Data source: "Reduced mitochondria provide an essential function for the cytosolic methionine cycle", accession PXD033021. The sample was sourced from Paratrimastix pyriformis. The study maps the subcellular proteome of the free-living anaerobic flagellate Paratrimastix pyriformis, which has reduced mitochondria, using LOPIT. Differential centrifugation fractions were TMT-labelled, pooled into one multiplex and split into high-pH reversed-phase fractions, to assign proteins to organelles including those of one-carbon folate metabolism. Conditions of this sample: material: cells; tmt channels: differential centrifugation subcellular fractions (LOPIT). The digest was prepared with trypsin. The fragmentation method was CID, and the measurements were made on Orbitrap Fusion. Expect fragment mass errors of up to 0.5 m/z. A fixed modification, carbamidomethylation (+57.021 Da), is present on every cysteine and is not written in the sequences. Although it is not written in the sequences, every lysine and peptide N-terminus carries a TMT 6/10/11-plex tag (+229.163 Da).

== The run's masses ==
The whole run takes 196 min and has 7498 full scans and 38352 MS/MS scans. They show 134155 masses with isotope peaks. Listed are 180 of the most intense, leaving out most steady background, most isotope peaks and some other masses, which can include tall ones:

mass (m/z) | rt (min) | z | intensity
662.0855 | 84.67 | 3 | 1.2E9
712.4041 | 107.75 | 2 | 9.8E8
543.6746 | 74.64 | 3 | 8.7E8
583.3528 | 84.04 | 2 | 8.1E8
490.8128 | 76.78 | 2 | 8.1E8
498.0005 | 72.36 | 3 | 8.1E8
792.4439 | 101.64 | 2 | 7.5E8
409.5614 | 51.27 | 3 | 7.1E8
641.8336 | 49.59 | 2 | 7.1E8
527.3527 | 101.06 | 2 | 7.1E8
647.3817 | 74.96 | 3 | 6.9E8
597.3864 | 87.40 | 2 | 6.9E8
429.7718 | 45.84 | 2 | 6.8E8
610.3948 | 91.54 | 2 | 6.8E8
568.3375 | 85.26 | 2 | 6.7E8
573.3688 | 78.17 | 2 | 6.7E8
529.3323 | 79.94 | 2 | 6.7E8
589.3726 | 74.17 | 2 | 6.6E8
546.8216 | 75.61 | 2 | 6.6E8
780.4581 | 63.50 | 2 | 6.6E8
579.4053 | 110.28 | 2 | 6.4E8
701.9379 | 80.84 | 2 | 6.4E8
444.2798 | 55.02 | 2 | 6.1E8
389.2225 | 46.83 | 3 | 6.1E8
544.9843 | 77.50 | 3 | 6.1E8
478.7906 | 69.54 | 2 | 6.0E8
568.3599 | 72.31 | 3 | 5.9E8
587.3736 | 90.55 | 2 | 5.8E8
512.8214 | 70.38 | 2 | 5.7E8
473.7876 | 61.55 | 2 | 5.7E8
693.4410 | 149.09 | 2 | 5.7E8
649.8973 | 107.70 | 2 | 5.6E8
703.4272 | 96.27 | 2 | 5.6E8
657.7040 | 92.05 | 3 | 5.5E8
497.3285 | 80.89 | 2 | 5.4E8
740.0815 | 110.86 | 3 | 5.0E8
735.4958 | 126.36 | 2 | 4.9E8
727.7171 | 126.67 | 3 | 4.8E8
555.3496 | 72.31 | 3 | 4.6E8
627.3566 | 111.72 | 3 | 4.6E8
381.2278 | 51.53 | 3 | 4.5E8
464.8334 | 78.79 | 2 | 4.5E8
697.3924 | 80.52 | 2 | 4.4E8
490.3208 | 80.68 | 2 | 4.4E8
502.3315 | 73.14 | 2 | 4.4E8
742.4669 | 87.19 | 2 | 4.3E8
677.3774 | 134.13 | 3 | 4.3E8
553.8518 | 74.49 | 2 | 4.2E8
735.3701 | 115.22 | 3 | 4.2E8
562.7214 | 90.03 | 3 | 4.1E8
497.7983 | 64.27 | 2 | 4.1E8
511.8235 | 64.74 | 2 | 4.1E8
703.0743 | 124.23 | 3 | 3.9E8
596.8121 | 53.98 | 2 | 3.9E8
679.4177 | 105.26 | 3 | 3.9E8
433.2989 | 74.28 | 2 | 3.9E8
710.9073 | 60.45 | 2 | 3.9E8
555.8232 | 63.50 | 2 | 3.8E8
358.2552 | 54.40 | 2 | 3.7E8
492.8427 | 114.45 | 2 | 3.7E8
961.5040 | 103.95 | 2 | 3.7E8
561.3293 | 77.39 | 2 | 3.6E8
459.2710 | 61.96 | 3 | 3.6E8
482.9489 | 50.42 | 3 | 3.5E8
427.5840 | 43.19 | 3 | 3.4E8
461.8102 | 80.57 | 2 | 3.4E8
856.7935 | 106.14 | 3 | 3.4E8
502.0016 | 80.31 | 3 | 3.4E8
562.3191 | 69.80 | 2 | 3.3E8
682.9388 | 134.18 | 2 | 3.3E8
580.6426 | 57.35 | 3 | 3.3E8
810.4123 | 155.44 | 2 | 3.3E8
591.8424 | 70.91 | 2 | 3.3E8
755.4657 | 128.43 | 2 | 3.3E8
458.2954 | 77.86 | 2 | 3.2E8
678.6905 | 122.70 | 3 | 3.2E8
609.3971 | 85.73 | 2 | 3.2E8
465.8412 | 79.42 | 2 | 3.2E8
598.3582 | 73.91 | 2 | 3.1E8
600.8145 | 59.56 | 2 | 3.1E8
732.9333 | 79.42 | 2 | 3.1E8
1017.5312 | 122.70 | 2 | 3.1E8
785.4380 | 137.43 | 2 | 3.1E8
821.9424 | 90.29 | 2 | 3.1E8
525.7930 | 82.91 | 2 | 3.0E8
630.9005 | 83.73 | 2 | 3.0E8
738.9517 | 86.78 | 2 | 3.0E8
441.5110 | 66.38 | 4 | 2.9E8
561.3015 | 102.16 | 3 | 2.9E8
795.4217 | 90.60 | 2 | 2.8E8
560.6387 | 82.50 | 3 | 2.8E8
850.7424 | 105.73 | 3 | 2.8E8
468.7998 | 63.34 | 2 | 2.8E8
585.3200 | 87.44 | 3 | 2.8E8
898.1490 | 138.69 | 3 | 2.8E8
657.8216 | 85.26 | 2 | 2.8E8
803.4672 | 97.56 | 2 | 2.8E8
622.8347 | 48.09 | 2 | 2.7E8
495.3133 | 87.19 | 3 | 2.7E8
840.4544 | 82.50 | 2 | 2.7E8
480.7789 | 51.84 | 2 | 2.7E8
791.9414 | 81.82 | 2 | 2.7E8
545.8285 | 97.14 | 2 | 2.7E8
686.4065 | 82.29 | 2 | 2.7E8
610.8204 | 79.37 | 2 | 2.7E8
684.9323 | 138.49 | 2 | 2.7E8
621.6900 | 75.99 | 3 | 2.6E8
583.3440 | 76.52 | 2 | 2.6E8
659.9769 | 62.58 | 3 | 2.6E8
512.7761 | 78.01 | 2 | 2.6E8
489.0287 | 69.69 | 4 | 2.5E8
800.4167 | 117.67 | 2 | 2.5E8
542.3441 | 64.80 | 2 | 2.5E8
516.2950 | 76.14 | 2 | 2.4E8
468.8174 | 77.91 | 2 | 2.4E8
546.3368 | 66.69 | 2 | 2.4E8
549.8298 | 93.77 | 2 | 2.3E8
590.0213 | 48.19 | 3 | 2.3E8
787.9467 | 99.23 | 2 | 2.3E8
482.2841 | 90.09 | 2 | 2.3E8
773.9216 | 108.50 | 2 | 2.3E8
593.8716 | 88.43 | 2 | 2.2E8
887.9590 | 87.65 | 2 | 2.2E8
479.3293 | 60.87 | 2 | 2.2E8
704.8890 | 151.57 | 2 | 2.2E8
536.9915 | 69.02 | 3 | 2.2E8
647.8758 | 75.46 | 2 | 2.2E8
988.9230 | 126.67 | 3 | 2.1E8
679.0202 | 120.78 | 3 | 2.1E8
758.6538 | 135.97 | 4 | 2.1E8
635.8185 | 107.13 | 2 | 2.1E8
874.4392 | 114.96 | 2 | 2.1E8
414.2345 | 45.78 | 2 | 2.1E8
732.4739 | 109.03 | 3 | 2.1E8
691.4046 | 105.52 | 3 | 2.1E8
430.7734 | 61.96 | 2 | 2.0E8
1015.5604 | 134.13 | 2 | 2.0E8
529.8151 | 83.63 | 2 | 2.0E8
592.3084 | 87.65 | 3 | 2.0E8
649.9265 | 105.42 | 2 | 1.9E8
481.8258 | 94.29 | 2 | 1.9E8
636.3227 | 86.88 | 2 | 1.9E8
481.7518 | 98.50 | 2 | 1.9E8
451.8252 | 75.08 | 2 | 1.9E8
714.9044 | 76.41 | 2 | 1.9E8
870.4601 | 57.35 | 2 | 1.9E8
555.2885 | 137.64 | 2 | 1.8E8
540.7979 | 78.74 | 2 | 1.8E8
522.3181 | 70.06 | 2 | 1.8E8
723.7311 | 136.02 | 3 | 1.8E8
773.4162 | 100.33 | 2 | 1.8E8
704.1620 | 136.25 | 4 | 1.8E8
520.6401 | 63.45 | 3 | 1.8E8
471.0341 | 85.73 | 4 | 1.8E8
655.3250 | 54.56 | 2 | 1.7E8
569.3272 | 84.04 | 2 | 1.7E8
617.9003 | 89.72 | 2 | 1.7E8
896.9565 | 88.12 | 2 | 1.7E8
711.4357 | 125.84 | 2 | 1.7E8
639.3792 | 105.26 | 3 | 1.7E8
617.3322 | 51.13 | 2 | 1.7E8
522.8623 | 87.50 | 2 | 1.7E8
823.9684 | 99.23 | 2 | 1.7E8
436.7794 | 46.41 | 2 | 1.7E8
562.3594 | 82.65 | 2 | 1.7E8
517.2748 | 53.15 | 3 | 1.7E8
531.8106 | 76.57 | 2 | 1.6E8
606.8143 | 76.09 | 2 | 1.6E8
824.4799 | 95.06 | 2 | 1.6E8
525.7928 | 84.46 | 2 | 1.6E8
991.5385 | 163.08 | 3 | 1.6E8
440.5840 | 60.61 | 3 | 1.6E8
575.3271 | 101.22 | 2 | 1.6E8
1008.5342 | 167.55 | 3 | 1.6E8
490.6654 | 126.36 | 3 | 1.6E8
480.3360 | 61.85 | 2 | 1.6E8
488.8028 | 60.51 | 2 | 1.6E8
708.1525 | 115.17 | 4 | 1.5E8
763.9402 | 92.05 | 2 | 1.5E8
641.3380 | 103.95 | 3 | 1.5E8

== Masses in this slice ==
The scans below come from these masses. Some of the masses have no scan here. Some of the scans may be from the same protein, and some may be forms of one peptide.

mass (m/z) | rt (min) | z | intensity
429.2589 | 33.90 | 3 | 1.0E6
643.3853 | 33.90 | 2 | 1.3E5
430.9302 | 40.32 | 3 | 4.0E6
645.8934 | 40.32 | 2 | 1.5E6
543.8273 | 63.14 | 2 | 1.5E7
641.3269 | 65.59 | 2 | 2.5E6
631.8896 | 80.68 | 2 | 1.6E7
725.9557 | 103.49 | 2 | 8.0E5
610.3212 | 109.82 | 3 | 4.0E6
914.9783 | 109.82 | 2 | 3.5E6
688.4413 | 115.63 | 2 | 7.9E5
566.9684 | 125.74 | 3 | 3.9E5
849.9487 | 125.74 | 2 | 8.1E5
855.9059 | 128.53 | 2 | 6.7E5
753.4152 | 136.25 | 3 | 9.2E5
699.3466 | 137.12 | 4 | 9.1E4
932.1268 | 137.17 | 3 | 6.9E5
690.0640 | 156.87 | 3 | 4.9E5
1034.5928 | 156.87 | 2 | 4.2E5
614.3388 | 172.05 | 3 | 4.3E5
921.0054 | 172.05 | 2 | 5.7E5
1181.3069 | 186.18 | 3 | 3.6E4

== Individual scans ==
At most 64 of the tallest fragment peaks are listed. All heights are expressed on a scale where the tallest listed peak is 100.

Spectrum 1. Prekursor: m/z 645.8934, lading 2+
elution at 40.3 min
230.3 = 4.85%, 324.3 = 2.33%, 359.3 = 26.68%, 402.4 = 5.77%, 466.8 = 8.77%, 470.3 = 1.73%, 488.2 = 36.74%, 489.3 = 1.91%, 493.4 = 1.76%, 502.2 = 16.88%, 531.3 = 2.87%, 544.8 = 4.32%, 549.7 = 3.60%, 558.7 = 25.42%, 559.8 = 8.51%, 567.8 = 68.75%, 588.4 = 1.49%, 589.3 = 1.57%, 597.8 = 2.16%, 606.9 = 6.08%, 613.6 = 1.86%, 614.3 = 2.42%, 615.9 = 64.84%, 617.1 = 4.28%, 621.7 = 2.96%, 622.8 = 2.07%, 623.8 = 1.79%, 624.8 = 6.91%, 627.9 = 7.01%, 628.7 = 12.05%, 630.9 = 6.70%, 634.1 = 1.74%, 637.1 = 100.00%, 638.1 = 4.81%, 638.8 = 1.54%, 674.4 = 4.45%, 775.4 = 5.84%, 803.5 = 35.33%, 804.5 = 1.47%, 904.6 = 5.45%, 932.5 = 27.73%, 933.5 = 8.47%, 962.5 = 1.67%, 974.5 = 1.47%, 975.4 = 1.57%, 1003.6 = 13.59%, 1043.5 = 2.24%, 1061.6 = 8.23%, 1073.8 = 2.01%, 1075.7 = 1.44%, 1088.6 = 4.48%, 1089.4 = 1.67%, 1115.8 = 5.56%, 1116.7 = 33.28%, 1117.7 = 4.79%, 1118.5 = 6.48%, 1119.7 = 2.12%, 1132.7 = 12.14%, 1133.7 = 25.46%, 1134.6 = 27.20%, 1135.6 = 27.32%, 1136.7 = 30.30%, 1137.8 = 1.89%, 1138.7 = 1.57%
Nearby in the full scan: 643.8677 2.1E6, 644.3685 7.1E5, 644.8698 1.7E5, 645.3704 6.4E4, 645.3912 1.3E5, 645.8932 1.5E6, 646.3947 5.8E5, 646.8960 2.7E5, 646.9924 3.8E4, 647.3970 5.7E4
Assignment: SKEEAIR [0.99]
Source protein: peptidylprolyl isomerase (PAPYR_2114, A0ABQ8USW5)
What each peak is: [(637.1, "p-H2O^2+"), (488.2, "y4"), (803.5, "b3"), (1116.7, "b6"), (932.5, "b4"), (359.3, "y3"), (502.2, "b5^2+"), (1003.6, "b5"), (466.8, "b4^2+"), (933.5, "b4 iso1"), (775.4, "a3"), (904.6, "a4"), (1117.7, "b6 iso1"), (1088.6, "a6"), (674.4, "b2"), (489.3, "y4 iso1"), (470.3, "y4-H2O"), (804.5, "b3 iso1")]

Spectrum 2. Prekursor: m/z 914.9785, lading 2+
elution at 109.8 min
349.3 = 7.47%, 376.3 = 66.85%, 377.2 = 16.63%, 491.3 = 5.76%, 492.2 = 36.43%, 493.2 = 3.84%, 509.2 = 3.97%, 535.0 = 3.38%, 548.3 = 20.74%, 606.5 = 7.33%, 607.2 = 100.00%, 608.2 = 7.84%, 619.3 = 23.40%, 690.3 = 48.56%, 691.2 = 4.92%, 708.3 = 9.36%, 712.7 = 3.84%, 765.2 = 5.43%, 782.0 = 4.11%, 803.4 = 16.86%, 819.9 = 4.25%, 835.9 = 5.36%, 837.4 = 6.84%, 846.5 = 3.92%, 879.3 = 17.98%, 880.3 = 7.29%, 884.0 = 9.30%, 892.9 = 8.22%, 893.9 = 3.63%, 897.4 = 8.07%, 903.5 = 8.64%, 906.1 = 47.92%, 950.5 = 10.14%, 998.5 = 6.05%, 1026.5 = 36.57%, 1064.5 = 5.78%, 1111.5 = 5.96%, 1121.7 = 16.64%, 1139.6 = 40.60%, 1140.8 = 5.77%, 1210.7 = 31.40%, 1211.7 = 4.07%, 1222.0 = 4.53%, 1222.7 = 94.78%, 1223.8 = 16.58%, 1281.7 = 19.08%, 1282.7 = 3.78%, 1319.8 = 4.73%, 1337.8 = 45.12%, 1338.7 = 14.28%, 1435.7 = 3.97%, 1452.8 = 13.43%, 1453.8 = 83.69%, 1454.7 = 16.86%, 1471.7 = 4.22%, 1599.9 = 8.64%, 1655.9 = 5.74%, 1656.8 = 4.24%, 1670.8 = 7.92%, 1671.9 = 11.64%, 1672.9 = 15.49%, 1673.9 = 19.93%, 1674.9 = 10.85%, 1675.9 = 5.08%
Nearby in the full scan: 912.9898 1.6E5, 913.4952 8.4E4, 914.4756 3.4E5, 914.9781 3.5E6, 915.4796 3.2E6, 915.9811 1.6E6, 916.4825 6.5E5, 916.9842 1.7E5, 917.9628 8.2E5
Assignment: FDDTGNFIAAGDK [0.99]
Source protein: Serine/threonine-protein phosphatase 2A 55 kDa regulatory subunit B (PAPYR_2024, A0ABQ8UQM3)
What each peak is: [(607.2, "b3"), (1222.7, "y10"), (1453.8, "b12"), (376.3, "y1"), (690.3, "y5 or b4-H2O"), (906.1, "p-H2O^2+"), (1337.8, "y11"), (1139.6, "b8"), (1026.5, "b7"), (492.2, "b2"), (1210.7, "b9"), (619.3, "y4"), (548.3, "y3"), (1281.7, "b10"), (803.4, "y6"), (1454.7, "b12 iso1"), (1121.7, "y9"), (377.2, "b1"), (1223.8, "y10 iso1"), (1338.7, "b11"), (1452.8, "y12"), (950.5, "y7"), (708.3, "b4"), (608.2, "b3 iso1"), (349.3, "a1"), (998.5, "a7"), (1064.5, "y8"), (1140.8, "b8 iso1"), (491.3, "y2"), (1319.8, "y11-H2O"), (1211.7, "b9 iso1"), (493.2, "b2 iso1"), (1282.7, "b10 iso1")]

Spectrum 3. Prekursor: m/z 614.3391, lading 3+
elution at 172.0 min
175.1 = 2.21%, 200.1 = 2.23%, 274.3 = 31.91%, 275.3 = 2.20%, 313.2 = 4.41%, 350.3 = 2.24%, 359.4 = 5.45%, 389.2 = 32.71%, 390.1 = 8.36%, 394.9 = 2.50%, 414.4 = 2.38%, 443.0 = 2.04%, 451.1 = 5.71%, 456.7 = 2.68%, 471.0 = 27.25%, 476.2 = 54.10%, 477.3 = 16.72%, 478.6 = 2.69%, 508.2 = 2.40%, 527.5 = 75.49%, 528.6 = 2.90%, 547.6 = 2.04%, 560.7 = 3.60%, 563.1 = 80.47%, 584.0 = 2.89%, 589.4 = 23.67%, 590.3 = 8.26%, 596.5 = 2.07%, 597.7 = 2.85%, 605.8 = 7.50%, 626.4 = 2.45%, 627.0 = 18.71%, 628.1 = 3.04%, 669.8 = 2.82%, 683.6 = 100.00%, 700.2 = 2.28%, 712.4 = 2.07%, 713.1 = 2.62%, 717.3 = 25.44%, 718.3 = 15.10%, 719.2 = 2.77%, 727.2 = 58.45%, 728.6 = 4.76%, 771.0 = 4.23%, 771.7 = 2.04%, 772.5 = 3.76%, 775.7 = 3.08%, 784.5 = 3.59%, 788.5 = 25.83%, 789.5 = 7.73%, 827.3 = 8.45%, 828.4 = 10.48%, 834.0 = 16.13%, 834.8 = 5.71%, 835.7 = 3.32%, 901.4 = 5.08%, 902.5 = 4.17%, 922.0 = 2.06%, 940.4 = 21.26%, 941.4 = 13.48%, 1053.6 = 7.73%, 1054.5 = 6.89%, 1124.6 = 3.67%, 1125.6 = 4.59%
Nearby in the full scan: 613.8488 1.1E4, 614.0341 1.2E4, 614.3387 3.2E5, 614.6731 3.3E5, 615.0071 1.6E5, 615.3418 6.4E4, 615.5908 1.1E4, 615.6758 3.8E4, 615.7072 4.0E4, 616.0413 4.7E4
Assignment: TFFSDILAQISDVR [0.99]
Source protein: Serine/threonine-protein phosphatase 2A 55 kDa regulatory subunit B (PAPYR_2024, A0ABQ8UQM3)
What each peak is: [(683.6, "b10^2+"), (563.1, "b8^2+"), (527.5, "b7^2+"), (727.2, "b11^2+"), (476.2, "y4"), (389.2, "y3"), (274.3, "y2"), (471.0, "b6^2+"), (788.5, "y7"), (717.3, "y6"), (589.4, "y5"), (940.4, "b6"), (627.0, "b9^2+"), (477.3, "y4 iso1"), (834.0, "b13^2+"), (718.3, "y6 iso1"), (941.4, "b6 iso1"), (827.3, "b5"), (390.1, "y3 iso1"), (590.3, "y5 iso1"), (789.5, "y7 iso1"), (1053.6, "b7"), (901.4, "y8"), (1124.6, "b8"), (784.5, "b12^2+"), (394.9, "y7^2+"), (175.1, "y1"), (712.4, "b4")]

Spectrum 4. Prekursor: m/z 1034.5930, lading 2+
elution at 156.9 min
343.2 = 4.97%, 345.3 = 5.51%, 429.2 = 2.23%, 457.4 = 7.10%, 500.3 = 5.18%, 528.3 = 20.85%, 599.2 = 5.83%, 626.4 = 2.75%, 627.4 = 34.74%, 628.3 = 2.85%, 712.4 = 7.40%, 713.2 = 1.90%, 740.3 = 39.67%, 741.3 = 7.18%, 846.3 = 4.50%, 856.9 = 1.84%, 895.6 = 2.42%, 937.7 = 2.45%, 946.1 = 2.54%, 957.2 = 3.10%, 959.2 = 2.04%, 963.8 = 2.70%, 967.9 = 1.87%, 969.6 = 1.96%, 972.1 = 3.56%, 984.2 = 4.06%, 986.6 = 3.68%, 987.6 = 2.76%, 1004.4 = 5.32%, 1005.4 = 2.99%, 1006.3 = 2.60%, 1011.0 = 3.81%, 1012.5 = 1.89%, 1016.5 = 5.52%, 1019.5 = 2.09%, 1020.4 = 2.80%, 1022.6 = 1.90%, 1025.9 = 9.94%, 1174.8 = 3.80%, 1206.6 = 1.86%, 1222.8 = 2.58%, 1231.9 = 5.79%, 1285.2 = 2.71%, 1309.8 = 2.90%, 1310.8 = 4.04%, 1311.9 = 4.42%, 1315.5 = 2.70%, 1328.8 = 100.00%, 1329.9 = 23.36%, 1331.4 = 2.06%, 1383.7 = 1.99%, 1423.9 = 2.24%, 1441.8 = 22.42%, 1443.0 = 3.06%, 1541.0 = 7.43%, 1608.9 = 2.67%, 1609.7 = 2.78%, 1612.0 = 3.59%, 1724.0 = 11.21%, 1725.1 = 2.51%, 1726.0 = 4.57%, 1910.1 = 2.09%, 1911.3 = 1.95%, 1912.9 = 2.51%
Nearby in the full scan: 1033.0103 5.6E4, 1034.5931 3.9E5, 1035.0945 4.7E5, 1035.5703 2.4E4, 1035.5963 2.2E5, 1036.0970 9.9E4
Assignment: LNAVIPGSQLSWLDLGR [0.99]
Source protein: Uncharacterized protein (PAPYR_3595, A0ABQ8UP40)
What each peak is: [(1328.8, "y12"), (740.3, "b5"), (627.4, "b4"), (1329.9, "y12 iso1"), (1441.8, "y13"), (528.3, "b3"), (1724.0, "b14"), (1025.9, "p-H2O^2+"), (1541.0, "y14"), (457.4, "b2"), (1231.9, "y11"), (345.3, "y3"), (500.3, "a3"), (343.2, "b1"), (1726.0, "y16"), (846.3, "y7"), (1310.8, "y12-H2O"), (1174.8, "y10"), (1612.0, "y15"), (1443.0, "y13 iso1"), (1309.8, "b11"), (628.3, "b4 iso1"), (1609.7, "b13 iso1"), (963.8, "b8-H2O"), (1608.9, "b13"), (1222.8, "b10"), (1725.1, "b14 iso1"), (1423.9, "y13-H2O")]

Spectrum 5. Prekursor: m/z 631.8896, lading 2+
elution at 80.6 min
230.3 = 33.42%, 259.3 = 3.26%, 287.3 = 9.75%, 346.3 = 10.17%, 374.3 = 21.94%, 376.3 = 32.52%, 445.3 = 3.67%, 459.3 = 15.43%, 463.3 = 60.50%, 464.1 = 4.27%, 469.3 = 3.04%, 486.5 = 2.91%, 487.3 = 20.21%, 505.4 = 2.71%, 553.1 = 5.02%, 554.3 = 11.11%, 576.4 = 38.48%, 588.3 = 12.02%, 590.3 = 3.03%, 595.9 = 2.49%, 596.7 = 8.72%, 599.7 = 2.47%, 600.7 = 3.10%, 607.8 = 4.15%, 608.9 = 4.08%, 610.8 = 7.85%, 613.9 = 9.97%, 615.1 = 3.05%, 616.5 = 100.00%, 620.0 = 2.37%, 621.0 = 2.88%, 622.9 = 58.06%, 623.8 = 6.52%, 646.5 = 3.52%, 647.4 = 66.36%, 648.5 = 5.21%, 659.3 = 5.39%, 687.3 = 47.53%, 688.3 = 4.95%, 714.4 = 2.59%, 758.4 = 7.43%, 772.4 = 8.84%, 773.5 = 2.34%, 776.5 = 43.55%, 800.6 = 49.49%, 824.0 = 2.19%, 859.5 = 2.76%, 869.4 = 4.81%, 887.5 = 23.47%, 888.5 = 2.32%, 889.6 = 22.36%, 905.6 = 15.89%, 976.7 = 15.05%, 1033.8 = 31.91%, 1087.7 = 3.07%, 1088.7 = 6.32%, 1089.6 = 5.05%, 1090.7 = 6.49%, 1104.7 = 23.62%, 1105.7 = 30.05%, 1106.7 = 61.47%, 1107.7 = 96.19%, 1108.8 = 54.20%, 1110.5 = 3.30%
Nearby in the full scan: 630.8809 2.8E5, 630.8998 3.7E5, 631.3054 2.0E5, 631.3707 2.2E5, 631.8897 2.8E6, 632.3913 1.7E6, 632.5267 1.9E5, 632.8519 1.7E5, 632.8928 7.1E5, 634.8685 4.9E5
Assignment: GSLEALSK [0.99]
Source protein: phenylalanine--tRNA ligase (PAPYR_1320, A0ABQ8UX44)
What each peak is: [(616.5, "b4"), (647.4, "y4"), (463.3, "y2"), (622.9, "p-H2O^2+"), (800.6, "b6"), (687.3, "b5"), (776.5, "y5"), (576.4, "y3"), (376.3, "y1"), (887.5, "b7"), (889.6, "y6"), (374.3, "b2"), (487.3, "b3"), (459.3, "a3"), (976.7, "y7"), (346.3, "a2"), (287.3, "b1"), (648.5, "y4 iso1"), (688.3, "b5 iso1"), (464.1, "y2 iso1"), (259.3, "a1"), (469.3, "b3-H2O"), (859.5, "a7"), (888.5, "b7 iso1")]

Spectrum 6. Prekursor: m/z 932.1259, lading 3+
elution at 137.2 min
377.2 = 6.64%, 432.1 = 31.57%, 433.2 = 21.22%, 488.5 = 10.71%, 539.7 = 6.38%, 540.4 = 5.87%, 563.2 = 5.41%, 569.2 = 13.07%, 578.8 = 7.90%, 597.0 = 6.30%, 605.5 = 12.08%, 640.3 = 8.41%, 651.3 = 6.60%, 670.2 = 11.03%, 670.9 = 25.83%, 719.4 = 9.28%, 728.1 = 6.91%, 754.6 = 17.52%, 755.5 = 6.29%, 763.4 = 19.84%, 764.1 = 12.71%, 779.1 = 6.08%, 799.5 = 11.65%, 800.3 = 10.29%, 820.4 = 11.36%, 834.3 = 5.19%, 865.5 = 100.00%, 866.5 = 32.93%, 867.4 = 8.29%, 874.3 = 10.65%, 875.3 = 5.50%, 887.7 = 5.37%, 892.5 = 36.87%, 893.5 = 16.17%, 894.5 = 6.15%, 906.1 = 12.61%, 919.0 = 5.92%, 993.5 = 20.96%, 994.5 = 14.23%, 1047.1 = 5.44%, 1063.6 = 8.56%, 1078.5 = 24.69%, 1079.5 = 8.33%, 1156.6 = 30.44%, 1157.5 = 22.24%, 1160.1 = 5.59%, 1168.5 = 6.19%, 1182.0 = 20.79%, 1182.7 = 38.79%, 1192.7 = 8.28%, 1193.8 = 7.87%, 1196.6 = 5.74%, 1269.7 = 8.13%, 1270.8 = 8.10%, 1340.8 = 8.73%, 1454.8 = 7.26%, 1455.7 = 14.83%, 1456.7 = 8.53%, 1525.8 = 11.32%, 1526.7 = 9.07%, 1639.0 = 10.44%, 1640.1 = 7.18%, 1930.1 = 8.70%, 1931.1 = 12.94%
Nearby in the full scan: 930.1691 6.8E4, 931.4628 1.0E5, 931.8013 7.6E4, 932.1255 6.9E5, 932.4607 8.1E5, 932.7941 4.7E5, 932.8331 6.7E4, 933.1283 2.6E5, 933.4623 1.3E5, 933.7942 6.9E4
Assignment: FVESSLWNFDALYQPQAHPCR [0.99]
Source protein: phenylalanine--tRNA ligase (PAPYR_1320, A0ABQ8UX44)
What each peak is: [(865.5, "y7"), (892.5, "b6"), (866.5, "y7 iso1"), (432.1, "y3"), (1156.6, "y9"), (670.9, "y11^2+"), (1078.5, "b7"), (1157.5, "y9 iso1"), (993.5, "y8"), (1182.0, "b18^2+"), (763.4, "b11^2+"), (754.6, "b11-H2O^2+"), (893.5, "b6 iso1"), (1455.7, "y12"), (994.5, "y8 iso1"), (569.2, "y4"), (605.5, "b3"), (1525.8, "b11"), (1639.0, "b12"), (1526.7, "b11 iso1"), (1340.8, "y11"), (1930.1, "b14"), (1456.7, "y12 iso1"), (640.3, "y5"), (1079.5, "b7 iso1"), (1192.7, "b8"), (1269.7, "y10"), (1270.8, "y10 iso1"), (578.8, "y9^2+"), (1193.8, "b8 iso1"), (1454.8, "b10"), (1640.1, "b12 iso1"), (728.1, "b10^2+"), (377.2, "b1"), (597.0, "b8^2+"), (1160.1, "y19^2+")]

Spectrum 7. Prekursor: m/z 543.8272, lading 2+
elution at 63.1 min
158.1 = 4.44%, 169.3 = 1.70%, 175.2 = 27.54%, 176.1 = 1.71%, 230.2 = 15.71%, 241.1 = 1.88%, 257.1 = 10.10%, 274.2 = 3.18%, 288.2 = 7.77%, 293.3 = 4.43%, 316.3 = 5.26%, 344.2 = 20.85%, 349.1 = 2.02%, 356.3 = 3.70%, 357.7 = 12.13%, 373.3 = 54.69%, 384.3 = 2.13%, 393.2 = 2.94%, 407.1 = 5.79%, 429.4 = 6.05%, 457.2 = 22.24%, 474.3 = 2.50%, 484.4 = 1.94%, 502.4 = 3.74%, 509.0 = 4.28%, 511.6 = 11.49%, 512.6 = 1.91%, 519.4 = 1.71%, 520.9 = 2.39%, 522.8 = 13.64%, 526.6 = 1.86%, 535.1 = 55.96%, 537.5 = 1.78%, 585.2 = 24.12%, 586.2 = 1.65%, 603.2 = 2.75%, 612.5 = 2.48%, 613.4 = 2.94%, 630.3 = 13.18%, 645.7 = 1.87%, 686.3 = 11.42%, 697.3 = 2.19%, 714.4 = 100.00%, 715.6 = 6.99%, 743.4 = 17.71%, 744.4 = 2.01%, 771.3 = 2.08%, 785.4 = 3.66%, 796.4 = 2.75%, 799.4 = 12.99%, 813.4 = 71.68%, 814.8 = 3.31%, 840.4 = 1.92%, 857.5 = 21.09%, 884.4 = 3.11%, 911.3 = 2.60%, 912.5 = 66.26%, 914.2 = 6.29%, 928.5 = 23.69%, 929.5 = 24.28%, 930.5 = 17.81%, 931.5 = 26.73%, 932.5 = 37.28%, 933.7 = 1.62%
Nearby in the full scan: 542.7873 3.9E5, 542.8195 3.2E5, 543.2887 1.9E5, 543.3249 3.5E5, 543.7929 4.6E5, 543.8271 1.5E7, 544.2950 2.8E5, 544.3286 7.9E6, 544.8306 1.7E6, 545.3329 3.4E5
Assignment: NIQEVVR [0.99]
Source protein: AP-3 complex subunit delta (PAPYR_1973, A0ABQ9YMM5)
What each peak is: [(714.4, "b4"), (813.4, "b5"), (912.5, "b6"), (535.1, "p-H2O^2+"), (373.3, "y3"), (175.2, "y1"), (585.2, "b3"), (457.2, "b2"), (344.2, "b1"), (743.4, "y6"), (630.3, "y5"), (686.3, "a4"), (257.1, "y2-NH3"), (429.4, "a2"), (158.1, "y1-NH3"), (502.4, "y4"), (785.4, "a5"), (274.2, "y2"), (613.4, "y5-NH3"), (796.4, "b5-NH3"), (612.5, "y5-H2O"), (697.3, "b4-NH3"), (744.4, "y6 iso1"), (586.2, "b3 iso1")]

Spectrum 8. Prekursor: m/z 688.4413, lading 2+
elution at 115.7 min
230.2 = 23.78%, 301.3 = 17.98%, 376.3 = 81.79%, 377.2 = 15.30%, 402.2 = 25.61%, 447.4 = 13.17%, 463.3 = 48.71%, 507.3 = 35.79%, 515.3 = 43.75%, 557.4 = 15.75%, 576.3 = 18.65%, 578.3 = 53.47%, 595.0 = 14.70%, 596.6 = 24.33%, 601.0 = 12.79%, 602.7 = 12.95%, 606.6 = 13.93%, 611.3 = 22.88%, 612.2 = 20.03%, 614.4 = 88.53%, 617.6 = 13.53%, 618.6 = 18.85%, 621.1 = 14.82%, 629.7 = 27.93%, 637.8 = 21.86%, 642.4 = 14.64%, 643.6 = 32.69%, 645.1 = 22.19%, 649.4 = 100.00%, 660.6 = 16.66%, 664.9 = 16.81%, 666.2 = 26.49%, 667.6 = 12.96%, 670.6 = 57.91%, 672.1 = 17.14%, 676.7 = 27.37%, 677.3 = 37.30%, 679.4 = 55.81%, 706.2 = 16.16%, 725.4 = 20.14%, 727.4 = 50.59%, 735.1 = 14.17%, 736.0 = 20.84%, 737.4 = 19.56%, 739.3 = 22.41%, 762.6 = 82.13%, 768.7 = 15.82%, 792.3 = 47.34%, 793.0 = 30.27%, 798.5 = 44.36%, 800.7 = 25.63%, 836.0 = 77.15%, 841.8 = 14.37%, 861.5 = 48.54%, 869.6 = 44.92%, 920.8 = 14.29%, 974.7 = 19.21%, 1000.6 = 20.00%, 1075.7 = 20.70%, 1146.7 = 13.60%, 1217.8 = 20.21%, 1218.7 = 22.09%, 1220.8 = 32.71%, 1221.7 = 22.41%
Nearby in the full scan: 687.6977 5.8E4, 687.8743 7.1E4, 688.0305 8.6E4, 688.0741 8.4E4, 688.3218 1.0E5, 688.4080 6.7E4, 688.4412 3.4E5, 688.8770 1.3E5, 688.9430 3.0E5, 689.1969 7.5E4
Assignment: ATLVLAAMK [0.99]
Source protein: AP-3 complex subunit delta (PAPYR_1973, A0ABQ9YMM5)
What each peak is: [(649.4, "y4"), (614.4, "b4"), (762.6, "y5"), (376.3, "y1"), (679.4, "p-H2O^2+"), (578.3, "y3"), (727.4, "b5"), (861.5, "y6"), (869.6, "b7"), (798.5, "b6"), (515.3, "b3"), (507.3, "y2"), (402.2, "b2"), (1075.7, "y8"), (1000.6, "b8"), (974.7, "y7"), (301.3, "b1"), (377.2, "y1 iso1")]

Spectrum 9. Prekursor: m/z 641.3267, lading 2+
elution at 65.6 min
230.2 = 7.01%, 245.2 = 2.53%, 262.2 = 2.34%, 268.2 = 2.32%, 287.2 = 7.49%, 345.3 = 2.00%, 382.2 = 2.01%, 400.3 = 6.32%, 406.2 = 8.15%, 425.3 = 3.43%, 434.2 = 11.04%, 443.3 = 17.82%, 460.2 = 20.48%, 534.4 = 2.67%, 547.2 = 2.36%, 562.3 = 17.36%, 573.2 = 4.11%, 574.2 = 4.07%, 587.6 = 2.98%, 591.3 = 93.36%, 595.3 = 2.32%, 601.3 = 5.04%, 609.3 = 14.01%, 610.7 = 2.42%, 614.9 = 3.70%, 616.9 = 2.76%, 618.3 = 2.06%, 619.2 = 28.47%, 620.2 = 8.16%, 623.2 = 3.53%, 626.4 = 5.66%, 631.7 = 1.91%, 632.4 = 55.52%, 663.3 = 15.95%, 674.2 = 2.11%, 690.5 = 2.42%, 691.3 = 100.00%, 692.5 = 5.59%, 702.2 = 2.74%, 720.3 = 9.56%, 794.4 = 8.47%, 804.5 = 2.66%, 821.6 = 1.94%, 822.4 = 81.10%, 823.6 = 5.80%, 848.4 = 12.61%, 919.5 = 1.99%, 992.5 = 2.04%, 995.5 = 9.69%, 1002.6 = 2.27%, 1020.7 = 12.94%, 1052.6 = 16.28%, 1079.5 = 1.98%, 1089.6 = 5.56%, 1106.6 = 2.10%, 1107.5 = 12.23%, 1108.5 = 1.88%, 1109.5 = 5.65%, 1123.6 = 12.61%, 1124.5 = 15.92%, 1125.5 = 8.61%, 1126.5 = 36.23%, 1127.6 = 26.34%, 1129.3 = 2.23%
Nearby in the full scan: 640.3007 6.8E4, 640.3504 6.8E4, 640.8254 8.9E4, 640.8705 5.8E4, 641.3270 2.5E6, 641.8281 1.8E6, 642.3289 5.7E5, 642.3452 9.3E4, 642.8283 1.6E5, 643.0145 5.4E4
Assignment: GFQEMPTSR [0.99]
Source protein: phenylalanine--tRNA ligase (PAPYR_1320, A0ABQ8UX44)
What each peak is: [(691.3, "b4"), (591.3, "y5"), (822.4, "b5"), (632.4, "p-H2O^2+"), (460.2, "y4"), (443.3, "y4-NH3"), (562.3, "b3"), (663.3, "a4"), (848.4, "y7"), (1107.5, "b8"), (434.2, "b2"), (995.5, "y8"), (720.3, "y6"), (794.4, "a5"), (406.2, "a2"), (287.2, "b1"), (692.5, "b4 iso1"), (1089.6, "b8-H2O"), (573.2, "y5-H2O"), (534.4, "a3"), (804.5, "b5-H2O"), (245.2, "y2-NH3"), (262.2, "y2"), (1002.6, "b7-H2O"), (992.5, "a7"), (919.5, "b6"), (1108.5, "b8 iso1")]

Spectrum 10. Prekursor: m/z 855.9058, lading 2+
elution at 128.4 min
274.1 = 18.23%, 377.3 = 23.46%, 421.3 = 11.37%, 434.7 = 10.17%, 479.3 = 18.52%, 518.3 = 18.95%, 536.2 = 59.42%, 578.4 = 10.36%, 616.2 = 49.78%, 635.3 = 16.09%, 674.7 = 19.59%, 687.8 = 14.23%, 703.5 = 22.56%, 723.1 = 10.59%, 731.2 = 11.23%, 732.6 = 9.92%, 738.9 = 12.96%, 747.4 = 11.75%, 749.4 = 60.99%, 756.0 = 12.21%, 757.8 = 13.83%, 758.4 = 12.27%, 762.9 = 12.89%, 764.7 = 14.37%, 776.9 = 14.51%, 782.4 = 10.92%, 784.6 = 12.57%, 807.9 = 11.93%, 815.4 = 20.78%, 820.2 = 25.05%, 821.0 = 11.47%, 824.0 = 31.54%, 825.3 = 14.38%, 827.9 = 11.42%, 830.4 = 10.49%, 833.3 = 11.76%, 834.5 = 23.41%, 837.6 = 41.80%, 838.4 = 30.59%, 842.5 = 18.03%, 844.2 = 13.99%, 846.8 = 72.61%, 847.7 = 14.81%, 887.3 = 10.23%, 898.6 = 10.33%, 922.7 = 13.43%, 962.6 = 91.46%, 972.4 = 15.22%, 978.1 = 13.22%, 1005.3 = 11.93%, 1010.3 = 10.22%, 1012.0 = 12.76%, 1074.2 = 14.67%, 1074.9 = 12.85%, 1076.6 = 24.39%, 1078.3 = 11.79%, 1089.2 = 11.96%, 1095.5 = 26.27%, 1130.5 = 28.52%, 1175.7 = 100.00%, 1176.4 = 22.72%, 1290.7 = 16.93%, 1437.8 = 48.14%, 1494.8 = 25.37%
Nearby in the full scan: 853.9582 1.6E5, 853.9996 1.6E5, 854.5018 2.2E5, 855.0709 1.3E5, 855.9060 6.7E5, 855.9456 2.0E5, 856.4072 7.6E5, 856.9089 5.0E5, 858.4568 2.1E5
Assignment: SWLSCVNVDM[Oxidation]GPT [0.99]
Source protein: Hect e3 ubiquitin (PAPYR_3196, A0ABQ8UT78)
What each peak is: [(1175.7, "b8"), (962.6, "b6"), (846.8, "p-H2O^2+"), (749.4, "y7"), (536.2, "y5"), (616.2, "b3"), (1437.8, "b10"), (1095.5, "y10"), (1494.8, "b11"), (1076.6, "b7"), (703.5, "b4"), (518.3, "y5-H2O"), (274.1, "y3"), (1290.7, "b9"), (635.3, "y6"), (421.3, "y4")]

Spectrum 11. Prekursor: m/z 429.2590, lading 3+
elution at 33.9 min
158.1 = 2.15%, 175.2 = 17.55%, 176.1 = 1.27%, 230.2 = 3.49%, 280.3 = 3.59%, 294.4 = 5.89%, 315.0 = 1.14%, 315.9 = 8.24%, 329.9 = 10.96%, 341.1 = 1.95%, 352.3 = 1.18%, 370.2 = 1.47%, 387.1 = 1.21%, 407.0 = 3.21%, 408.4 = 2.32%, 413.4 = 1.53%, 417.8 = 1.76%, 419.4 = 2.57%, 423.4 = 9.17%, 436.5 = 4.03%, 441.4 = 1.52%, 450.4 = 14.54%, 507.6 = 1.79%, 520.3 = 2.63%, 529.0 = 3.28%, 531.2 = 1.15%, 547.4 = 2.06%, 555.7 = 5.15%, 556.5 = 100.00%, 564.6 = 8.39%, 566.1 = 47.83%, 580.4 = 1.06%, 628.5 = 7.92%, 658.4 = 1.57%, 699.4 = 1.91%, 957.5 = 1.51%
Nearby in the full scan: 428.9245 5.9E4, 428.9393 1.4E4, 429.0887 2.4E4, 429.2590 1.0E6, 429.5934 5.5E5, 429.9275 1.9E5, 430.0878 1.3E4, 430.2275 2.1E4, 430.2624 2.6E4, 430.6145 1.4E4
Assignment: KAPGSPDR [0.95]
Source protein: Eukaryotic translation initiation factor 3 subunit F (PAPYR_5136, A0ABQ8UM62)
What each peak is: [(556.5, "b7^2+"), (175.2, "y1"), (450.4, "b5^2+"), (329.9, "b2^2+"), (423.4, "p-H2O^3+"), (628.5, "y6"), (294.4, "b1^2+"), (407.0, "b4^2+"), (158.1, "y1-NH3"), (547.4, "b7-H2O^2+"), (699.4, "y7")]

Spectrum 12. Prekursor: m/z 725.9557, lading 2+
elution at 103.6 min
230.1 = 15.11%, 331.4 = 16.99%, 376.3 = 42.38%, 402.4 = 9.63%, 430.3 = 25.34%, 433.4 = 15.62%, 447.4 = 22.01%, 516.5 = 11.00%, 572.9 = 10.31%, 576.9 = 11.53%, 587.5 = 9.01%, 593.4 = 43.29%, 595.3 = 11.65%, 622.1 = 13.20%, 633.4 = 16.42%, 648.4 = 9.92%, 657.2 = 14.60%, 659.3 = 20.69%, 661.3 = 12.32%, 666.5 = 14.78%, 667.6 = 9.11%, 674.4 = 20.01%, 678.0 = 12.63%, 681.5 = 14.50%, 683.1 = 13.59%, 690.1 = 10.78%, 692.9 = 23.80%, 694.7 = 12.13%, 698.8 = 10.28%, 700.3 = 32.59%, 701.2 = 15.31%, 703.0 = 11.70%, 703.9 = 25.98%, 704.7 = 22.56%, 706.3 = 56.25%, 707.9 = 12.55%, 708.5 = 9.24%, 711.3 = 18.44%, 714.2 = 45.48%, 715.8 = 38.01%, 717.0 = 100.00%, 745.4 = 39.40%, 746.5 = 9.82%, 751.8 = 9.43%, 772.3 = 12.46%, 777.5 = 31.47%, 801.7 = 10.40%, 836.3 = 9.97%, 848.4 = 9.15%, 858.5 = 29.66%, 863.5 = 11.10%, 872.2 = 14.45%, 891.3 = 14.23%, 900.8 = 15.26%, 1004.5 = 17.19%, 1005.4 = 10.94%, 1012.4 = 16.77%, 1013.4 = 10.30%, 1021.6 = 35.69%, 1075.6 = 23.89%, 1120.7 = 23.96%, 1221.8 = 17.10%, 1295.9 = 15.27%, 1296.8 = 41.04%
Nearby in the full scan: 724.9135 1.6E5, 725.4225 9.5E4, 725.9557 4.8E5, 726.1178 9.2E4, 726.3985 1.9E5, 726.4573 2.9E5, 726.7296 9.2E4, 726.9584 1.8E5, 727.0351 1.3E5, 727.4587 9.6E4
Assignment: TVYLANLAK [0.99]
Source protein: Eukaryotic translation initiation factor 3 subunit F (PAPYR_5136, A0ABQ8UM62)
What each peak is: [(717.0, "p-H2O^2+"), (706.3, "b4"), (593.4, "b3"), (376.3, "y1"), (745.4, "y5"), (1021.6, "y7"), (777.5, "b5"), (858.5, "y6"), (430.3, "b2"), (1120.7, "y8"), (1075.6, "b8"), (447.4, "y2"), (674.4, "y4"), (1004.5, "b7"), (863.5, "a6"), (1005.4, "b7 iso1"), (746.5, "y5 iso1"), (402.4, "a2")]

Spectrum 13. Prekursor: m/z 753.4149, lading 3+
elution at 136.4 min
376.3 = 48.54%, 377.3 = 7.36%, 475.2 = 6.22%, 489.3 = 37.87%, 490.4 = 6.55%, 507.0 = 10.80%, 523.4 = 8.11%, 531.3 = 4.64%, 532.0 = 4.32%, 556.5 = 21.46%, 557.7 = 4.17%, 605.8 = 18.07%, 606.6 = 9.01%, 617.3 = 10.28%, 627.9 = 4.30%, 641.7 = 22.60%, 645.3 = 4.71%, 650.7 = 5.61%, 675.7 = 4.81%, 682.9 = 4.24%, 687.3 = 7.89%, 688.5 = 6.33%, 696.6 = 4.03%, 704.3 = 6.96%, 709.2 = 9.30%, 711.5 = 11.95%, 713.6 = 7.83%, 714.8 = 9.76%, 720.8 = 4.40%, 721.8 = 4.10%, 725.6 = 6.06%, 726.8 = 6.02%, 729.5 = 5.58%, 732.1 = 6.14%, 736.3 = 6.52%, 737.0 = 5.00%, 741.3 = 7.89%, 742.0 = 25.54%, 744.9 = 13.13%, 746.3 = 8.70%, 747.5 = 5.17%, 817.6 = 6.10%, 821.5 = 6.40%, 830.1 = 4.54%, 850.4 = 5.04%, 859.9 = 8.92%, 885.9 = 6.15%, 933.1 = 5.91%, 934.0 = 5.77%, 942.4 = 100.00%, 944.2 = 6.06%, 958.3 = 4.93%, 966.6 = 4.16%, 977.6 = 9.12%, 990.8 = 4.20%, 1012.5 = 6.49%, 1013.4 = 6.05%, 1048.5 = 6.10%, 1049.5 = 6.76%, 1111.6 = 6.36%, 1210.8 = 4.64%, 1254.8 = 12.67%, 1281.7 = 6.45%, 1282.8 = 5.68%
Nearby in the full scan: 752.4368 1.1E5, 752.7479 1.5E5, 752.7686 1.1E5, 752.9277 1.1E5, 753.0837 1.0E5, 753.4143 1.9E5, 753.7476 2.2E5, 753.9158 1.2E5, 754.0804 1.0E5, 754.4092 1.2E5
Assignment: SLPCPEVVVACAEQLK [0.99]
Source protein: Ubiquitin carboxyl-terminal hydrolase 7 ICP0-binding domain-containing protein (PAPYR_10743, A0ABQ8UAZ0)
What each peak is: [(942.4, "b15^2+"), (376.3, "y1"), (489.3, "y2"), (641.7, "b10^2+"), (556.5, "b8^2+"), (605.8, "b9^2+"), (507.0, "b7^2+"), (617.3, "y3"), (977.6, "y6"), (746.3, "y4"), (687.3, "b4"), (377.3, "y1 iso1"), (490.4, "y2 iso1"), (1012.5, "b7"), (1281.7, "b10"), (821.5, "b13^2+"), (1111.6, "b8"), (817.6, "y5"), (1048.5, "y7"), (1282.8, "b10 iso1")]

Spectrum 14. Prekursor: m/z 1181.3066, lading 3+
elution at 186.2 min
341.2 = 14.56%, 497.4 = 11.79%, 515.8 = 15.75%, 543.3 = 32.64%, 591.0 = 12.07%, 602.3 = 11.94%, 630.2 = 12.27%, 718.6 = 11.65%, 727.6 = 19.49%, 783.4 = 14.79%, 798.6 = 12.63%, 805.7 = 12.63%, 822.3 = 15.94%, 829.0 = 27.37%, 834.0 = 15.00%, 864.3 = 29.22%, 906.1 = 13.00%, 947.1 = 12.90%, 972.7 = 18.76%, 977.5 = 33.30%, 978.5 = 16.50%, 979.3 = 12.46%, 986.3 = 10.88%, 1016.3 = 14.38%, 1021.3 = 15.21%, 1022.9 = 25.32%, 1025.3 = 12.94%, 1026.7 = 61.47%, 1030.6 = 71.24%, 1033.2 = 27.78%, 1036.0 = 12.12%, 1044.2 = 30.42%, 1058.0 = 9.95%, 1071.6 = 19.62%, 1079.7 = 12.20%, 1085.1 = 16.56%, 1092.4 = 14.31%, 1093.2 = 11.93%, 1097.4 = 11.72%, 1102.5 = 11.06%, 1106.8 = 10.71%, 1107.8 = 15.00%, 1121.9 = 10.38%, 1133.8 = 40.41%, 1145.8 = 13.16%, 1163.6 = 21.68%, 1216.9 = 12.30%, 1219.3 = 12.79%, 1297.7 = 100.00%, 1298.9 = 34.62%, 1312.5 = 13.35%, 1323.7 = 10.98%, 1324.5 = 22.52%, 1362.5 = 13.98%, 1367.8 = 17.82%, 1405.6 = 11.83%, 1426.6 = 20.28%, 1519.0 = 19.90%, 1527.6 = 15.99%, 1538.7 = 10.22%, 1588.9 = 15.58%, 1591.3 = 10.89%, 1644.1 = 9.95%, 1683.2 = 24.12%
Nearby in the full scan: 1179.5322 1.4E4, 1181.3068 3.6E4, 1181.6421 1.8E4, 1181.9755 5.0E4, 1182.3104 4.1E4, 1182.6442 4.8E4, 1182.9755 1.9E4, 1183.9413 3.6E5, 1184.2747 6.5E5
Assignment: TLVALAPMPWDMVAEVYQPVAPQMNALK [0.90]
Source protein: Hect e3 ubiquitin (PAPYR_3196, A0ABQ8UT78)
What each peak is: [(1297.7, "y10"), (1030.6, "y7"), (1026.7, "b8"), (1298.9, "y10 iso1"), (977.5, "b16^2+"), (543.3, "b3"), (1324.5, "y21^2+"), (515.8, "y7^2+"), (1588.9, "y12"), (798.6, "b6")]

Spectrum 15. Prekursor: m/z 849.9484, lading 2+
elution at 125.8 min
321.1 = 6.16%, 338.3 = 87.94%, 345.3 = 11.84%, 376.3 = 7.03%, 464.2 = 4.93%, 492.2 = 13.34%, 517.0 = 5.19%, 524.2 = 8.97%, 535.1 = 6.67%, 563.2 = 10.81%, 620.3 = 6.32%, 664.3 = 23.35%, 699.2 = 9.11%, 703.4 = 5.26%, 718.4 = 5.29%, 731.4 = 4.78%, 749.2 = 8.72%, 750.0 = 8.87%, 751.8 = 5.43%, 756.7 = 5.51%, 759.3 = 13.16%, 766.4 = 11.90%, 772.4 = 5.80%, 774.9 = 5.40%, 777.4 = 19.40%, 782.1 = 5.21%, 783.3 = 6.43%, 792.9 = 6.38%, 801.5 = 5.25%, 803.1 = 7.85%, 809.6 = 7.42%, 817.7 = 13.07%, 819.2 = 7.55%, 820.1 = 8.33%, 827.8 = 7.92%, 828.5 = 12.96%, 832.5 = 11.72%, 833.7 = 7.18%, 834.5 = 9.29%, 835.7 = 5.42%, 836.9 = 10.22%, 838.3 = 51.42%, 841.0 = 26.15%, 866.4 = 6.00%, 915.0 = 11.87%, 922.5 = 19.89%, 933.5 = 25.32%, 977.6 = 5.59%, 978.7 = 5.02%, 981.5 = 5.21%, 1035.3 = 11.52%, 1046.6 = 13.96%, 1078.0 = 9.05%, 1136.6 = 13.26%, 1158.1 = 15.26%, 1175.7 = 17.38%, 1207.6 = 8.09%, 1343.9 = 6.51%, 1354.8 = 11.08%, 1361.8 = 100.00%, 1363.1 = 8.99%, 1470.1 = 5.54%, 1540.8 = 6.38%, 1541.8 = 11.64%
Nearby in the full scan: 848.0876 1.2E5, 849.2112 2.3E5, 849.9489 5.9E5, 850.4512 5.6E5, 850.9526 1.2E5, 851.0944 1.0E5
Assignment: DFATIGVLEADYR [0.99]
Source protein: Hect e3 ubiquitin (PAPYR_3196, A0ABQ8UT78)
What each peak is: [(1361.8, "b11"), (338.3, "y2"), (841.0, "p-H2O^2+"), (933.5, "b7"), (664.3, "b4"), (922.5, "y8"), (777.4, "b5"), (1175.7, "b9"), (1046.6, "b8"), (492.2, "b2"), (1136.6, "y10"), (759.3, "b5-H2O"), (766.4, "y6"), (345.3, "b1"), (1035.3, "y9"), (1354.8, "y12"), (563.2, "b3"), (834.5, "b6"), (524.2, "y4"), (1207.6, "y11"), (321.1, "y2-NH3"), (835.7, "b6 iso1"), (464.2, "a2")]

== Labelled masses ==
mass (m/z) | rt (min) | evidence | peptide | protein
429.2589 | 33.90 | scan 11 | KAPGSPDR | Eukaryotic translation initiation factor 3 subunit F (A0ABQ8UM62)
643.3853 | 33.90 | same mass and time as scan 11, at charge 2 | KAPGSPDR | Eukaryotic translation initiation factor 3 subunit F (A0ABQ8UM62)
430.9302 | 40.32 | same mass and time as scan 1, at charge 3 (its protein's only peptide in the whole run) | SKEEAIR | peptidylprolyl isomerase (A0ABQ8USW5) (rests on one peptide)
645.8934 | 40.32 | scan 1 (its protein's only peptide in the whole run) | SKEEAIR | peptidylprolyl isomerase (A0ABQ8USW5) (rests on one peptide)
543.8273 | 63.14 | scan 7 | NIQEVVR | AP-3 complex subunit delta (A0ABQ9YMM5)
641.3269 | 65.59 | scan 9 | GFQEMPTSR | phenylalanine--tRNA ligase (A0ABQ8UX44)
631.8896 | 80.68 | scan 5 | GSLEALSK | phenylalanine--tRNA ligase (A0ABQ8UX44)
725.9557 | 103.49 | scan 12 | TVYLANLAK | Eukaryotic translation initiation factor 3 subunit F (A0ABQ8UM62)
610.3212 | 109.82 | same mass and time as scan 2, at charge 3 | FDDTGNFIAAGDK | Serine/threonine-protein phosphatase 2A 55 kDa regulatory subunit B (A0ABQ8UQM3)
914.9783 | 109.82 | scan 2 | FDDTGNFIAAGDK | Serine/threonine-protein phosphatase 2A 55 kDa regulatory subunit B (A0ABQ8UQM3)
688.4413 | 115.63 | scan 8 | ATLVLAAMK | AP-3 complex subunit delta (A0ABQ9YMM5)
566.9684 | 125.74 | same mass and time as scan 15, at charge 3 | DFATIGVLEADYR | Hect e3 ubiquitin (A0ABQ8UT78)
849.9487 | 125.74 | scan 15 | DFATIGVLEADYR | Hect e3 ubiquitin (A0ABQ8UT78)
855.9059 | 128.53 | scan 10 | SWLSCVNVDM[Oxidation]GPT | Hect e3 ubiquitin (A0ABQ8UT78)
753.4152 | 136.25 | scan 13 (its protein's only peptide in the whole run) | SLPCPEVVVACAEQLK | Ubiquitin carboxyl-terminal hydrolase 7 ICP0-binding domain-containing protein (A0ABQ8UAZ0) (rests on one peptide)
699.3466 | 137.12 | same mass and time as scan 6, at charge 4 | FVESSLWNFDALYQPQAHPCR | phenylalanine--tRNA ligase (A0ABQ8UX44)
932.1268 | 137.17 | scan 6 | FVESSLWNFDALYQPQAHPCR | phenylalanine--tRNA ligase (A0ABQ8UX44)
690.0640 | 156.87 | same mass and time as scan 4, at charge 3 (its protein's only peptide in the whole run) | LNAVIPGSQLSWLDLGR | Uncharacterized protein (A0ABQ8UP40) (rests on one peptide)
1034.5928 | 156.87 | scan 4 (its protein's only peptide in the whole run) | LNAVIPGSQLSWLDLGR | Uncharacterized protein (A0ABQ8UP40) (rests on one peptide)
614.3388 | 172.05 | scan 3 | TFFSDILAQISDVR | Serine/threonine-protein phosphatase 2A 55 kDa regulatory subunit B (A0ABQ8UQM3)
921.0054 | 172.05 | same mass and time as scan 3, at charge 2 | TFFSDILAQISDVR | Serine/threonine-protein phosphatase 2A 55 kDa regulatory subunit B (A0ABQ8UQM3)
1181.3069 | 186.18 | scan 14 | TLVALAPMPWDMVAEVYQPVAPQMNALK | Hect e3 ubiquitin (A0ABQ8UT78)

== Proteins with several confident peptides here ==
- Scans 2 and 3: 2 peptides of Serine/threonine-protein phosphatase 2A 55 kDa regulatory subunit B (PAPYR_2024, A0ABQ8UQM3). These scans cover residues 33-45 and 224-237 of its 399 residues.
- Scans 5, 6 and 9: 3 peptides of phenylalanine--tRNA ligase (PAPYR_1320, A0ABQ8UX44). These scans cover residues 153-160 and 249-278 of its 504 residues.
- Scans 7 and 8: 2 peptides of AP-3 complex subunit delta (PAPYR_1973, A0ABQ9YMM5). These scans cover residues 393-399 and 545-553 of its 915 residues.
- Scans 10, 14 and 15: 3 peptides of Hect e3 ubiquitin (PAPYR_3196, A0ABQ8UT78). These scans cover residues 113-125, 420-432 and 527-554 of its 632 residues.
- Scans 11 and 12: 2 peptides of Eukaryotic translation initiation factor 3 subunit F (PAPYR_5136, A0ABQ8UM62). These scans cover residues 516-523 and 747-755 of its 767 residues.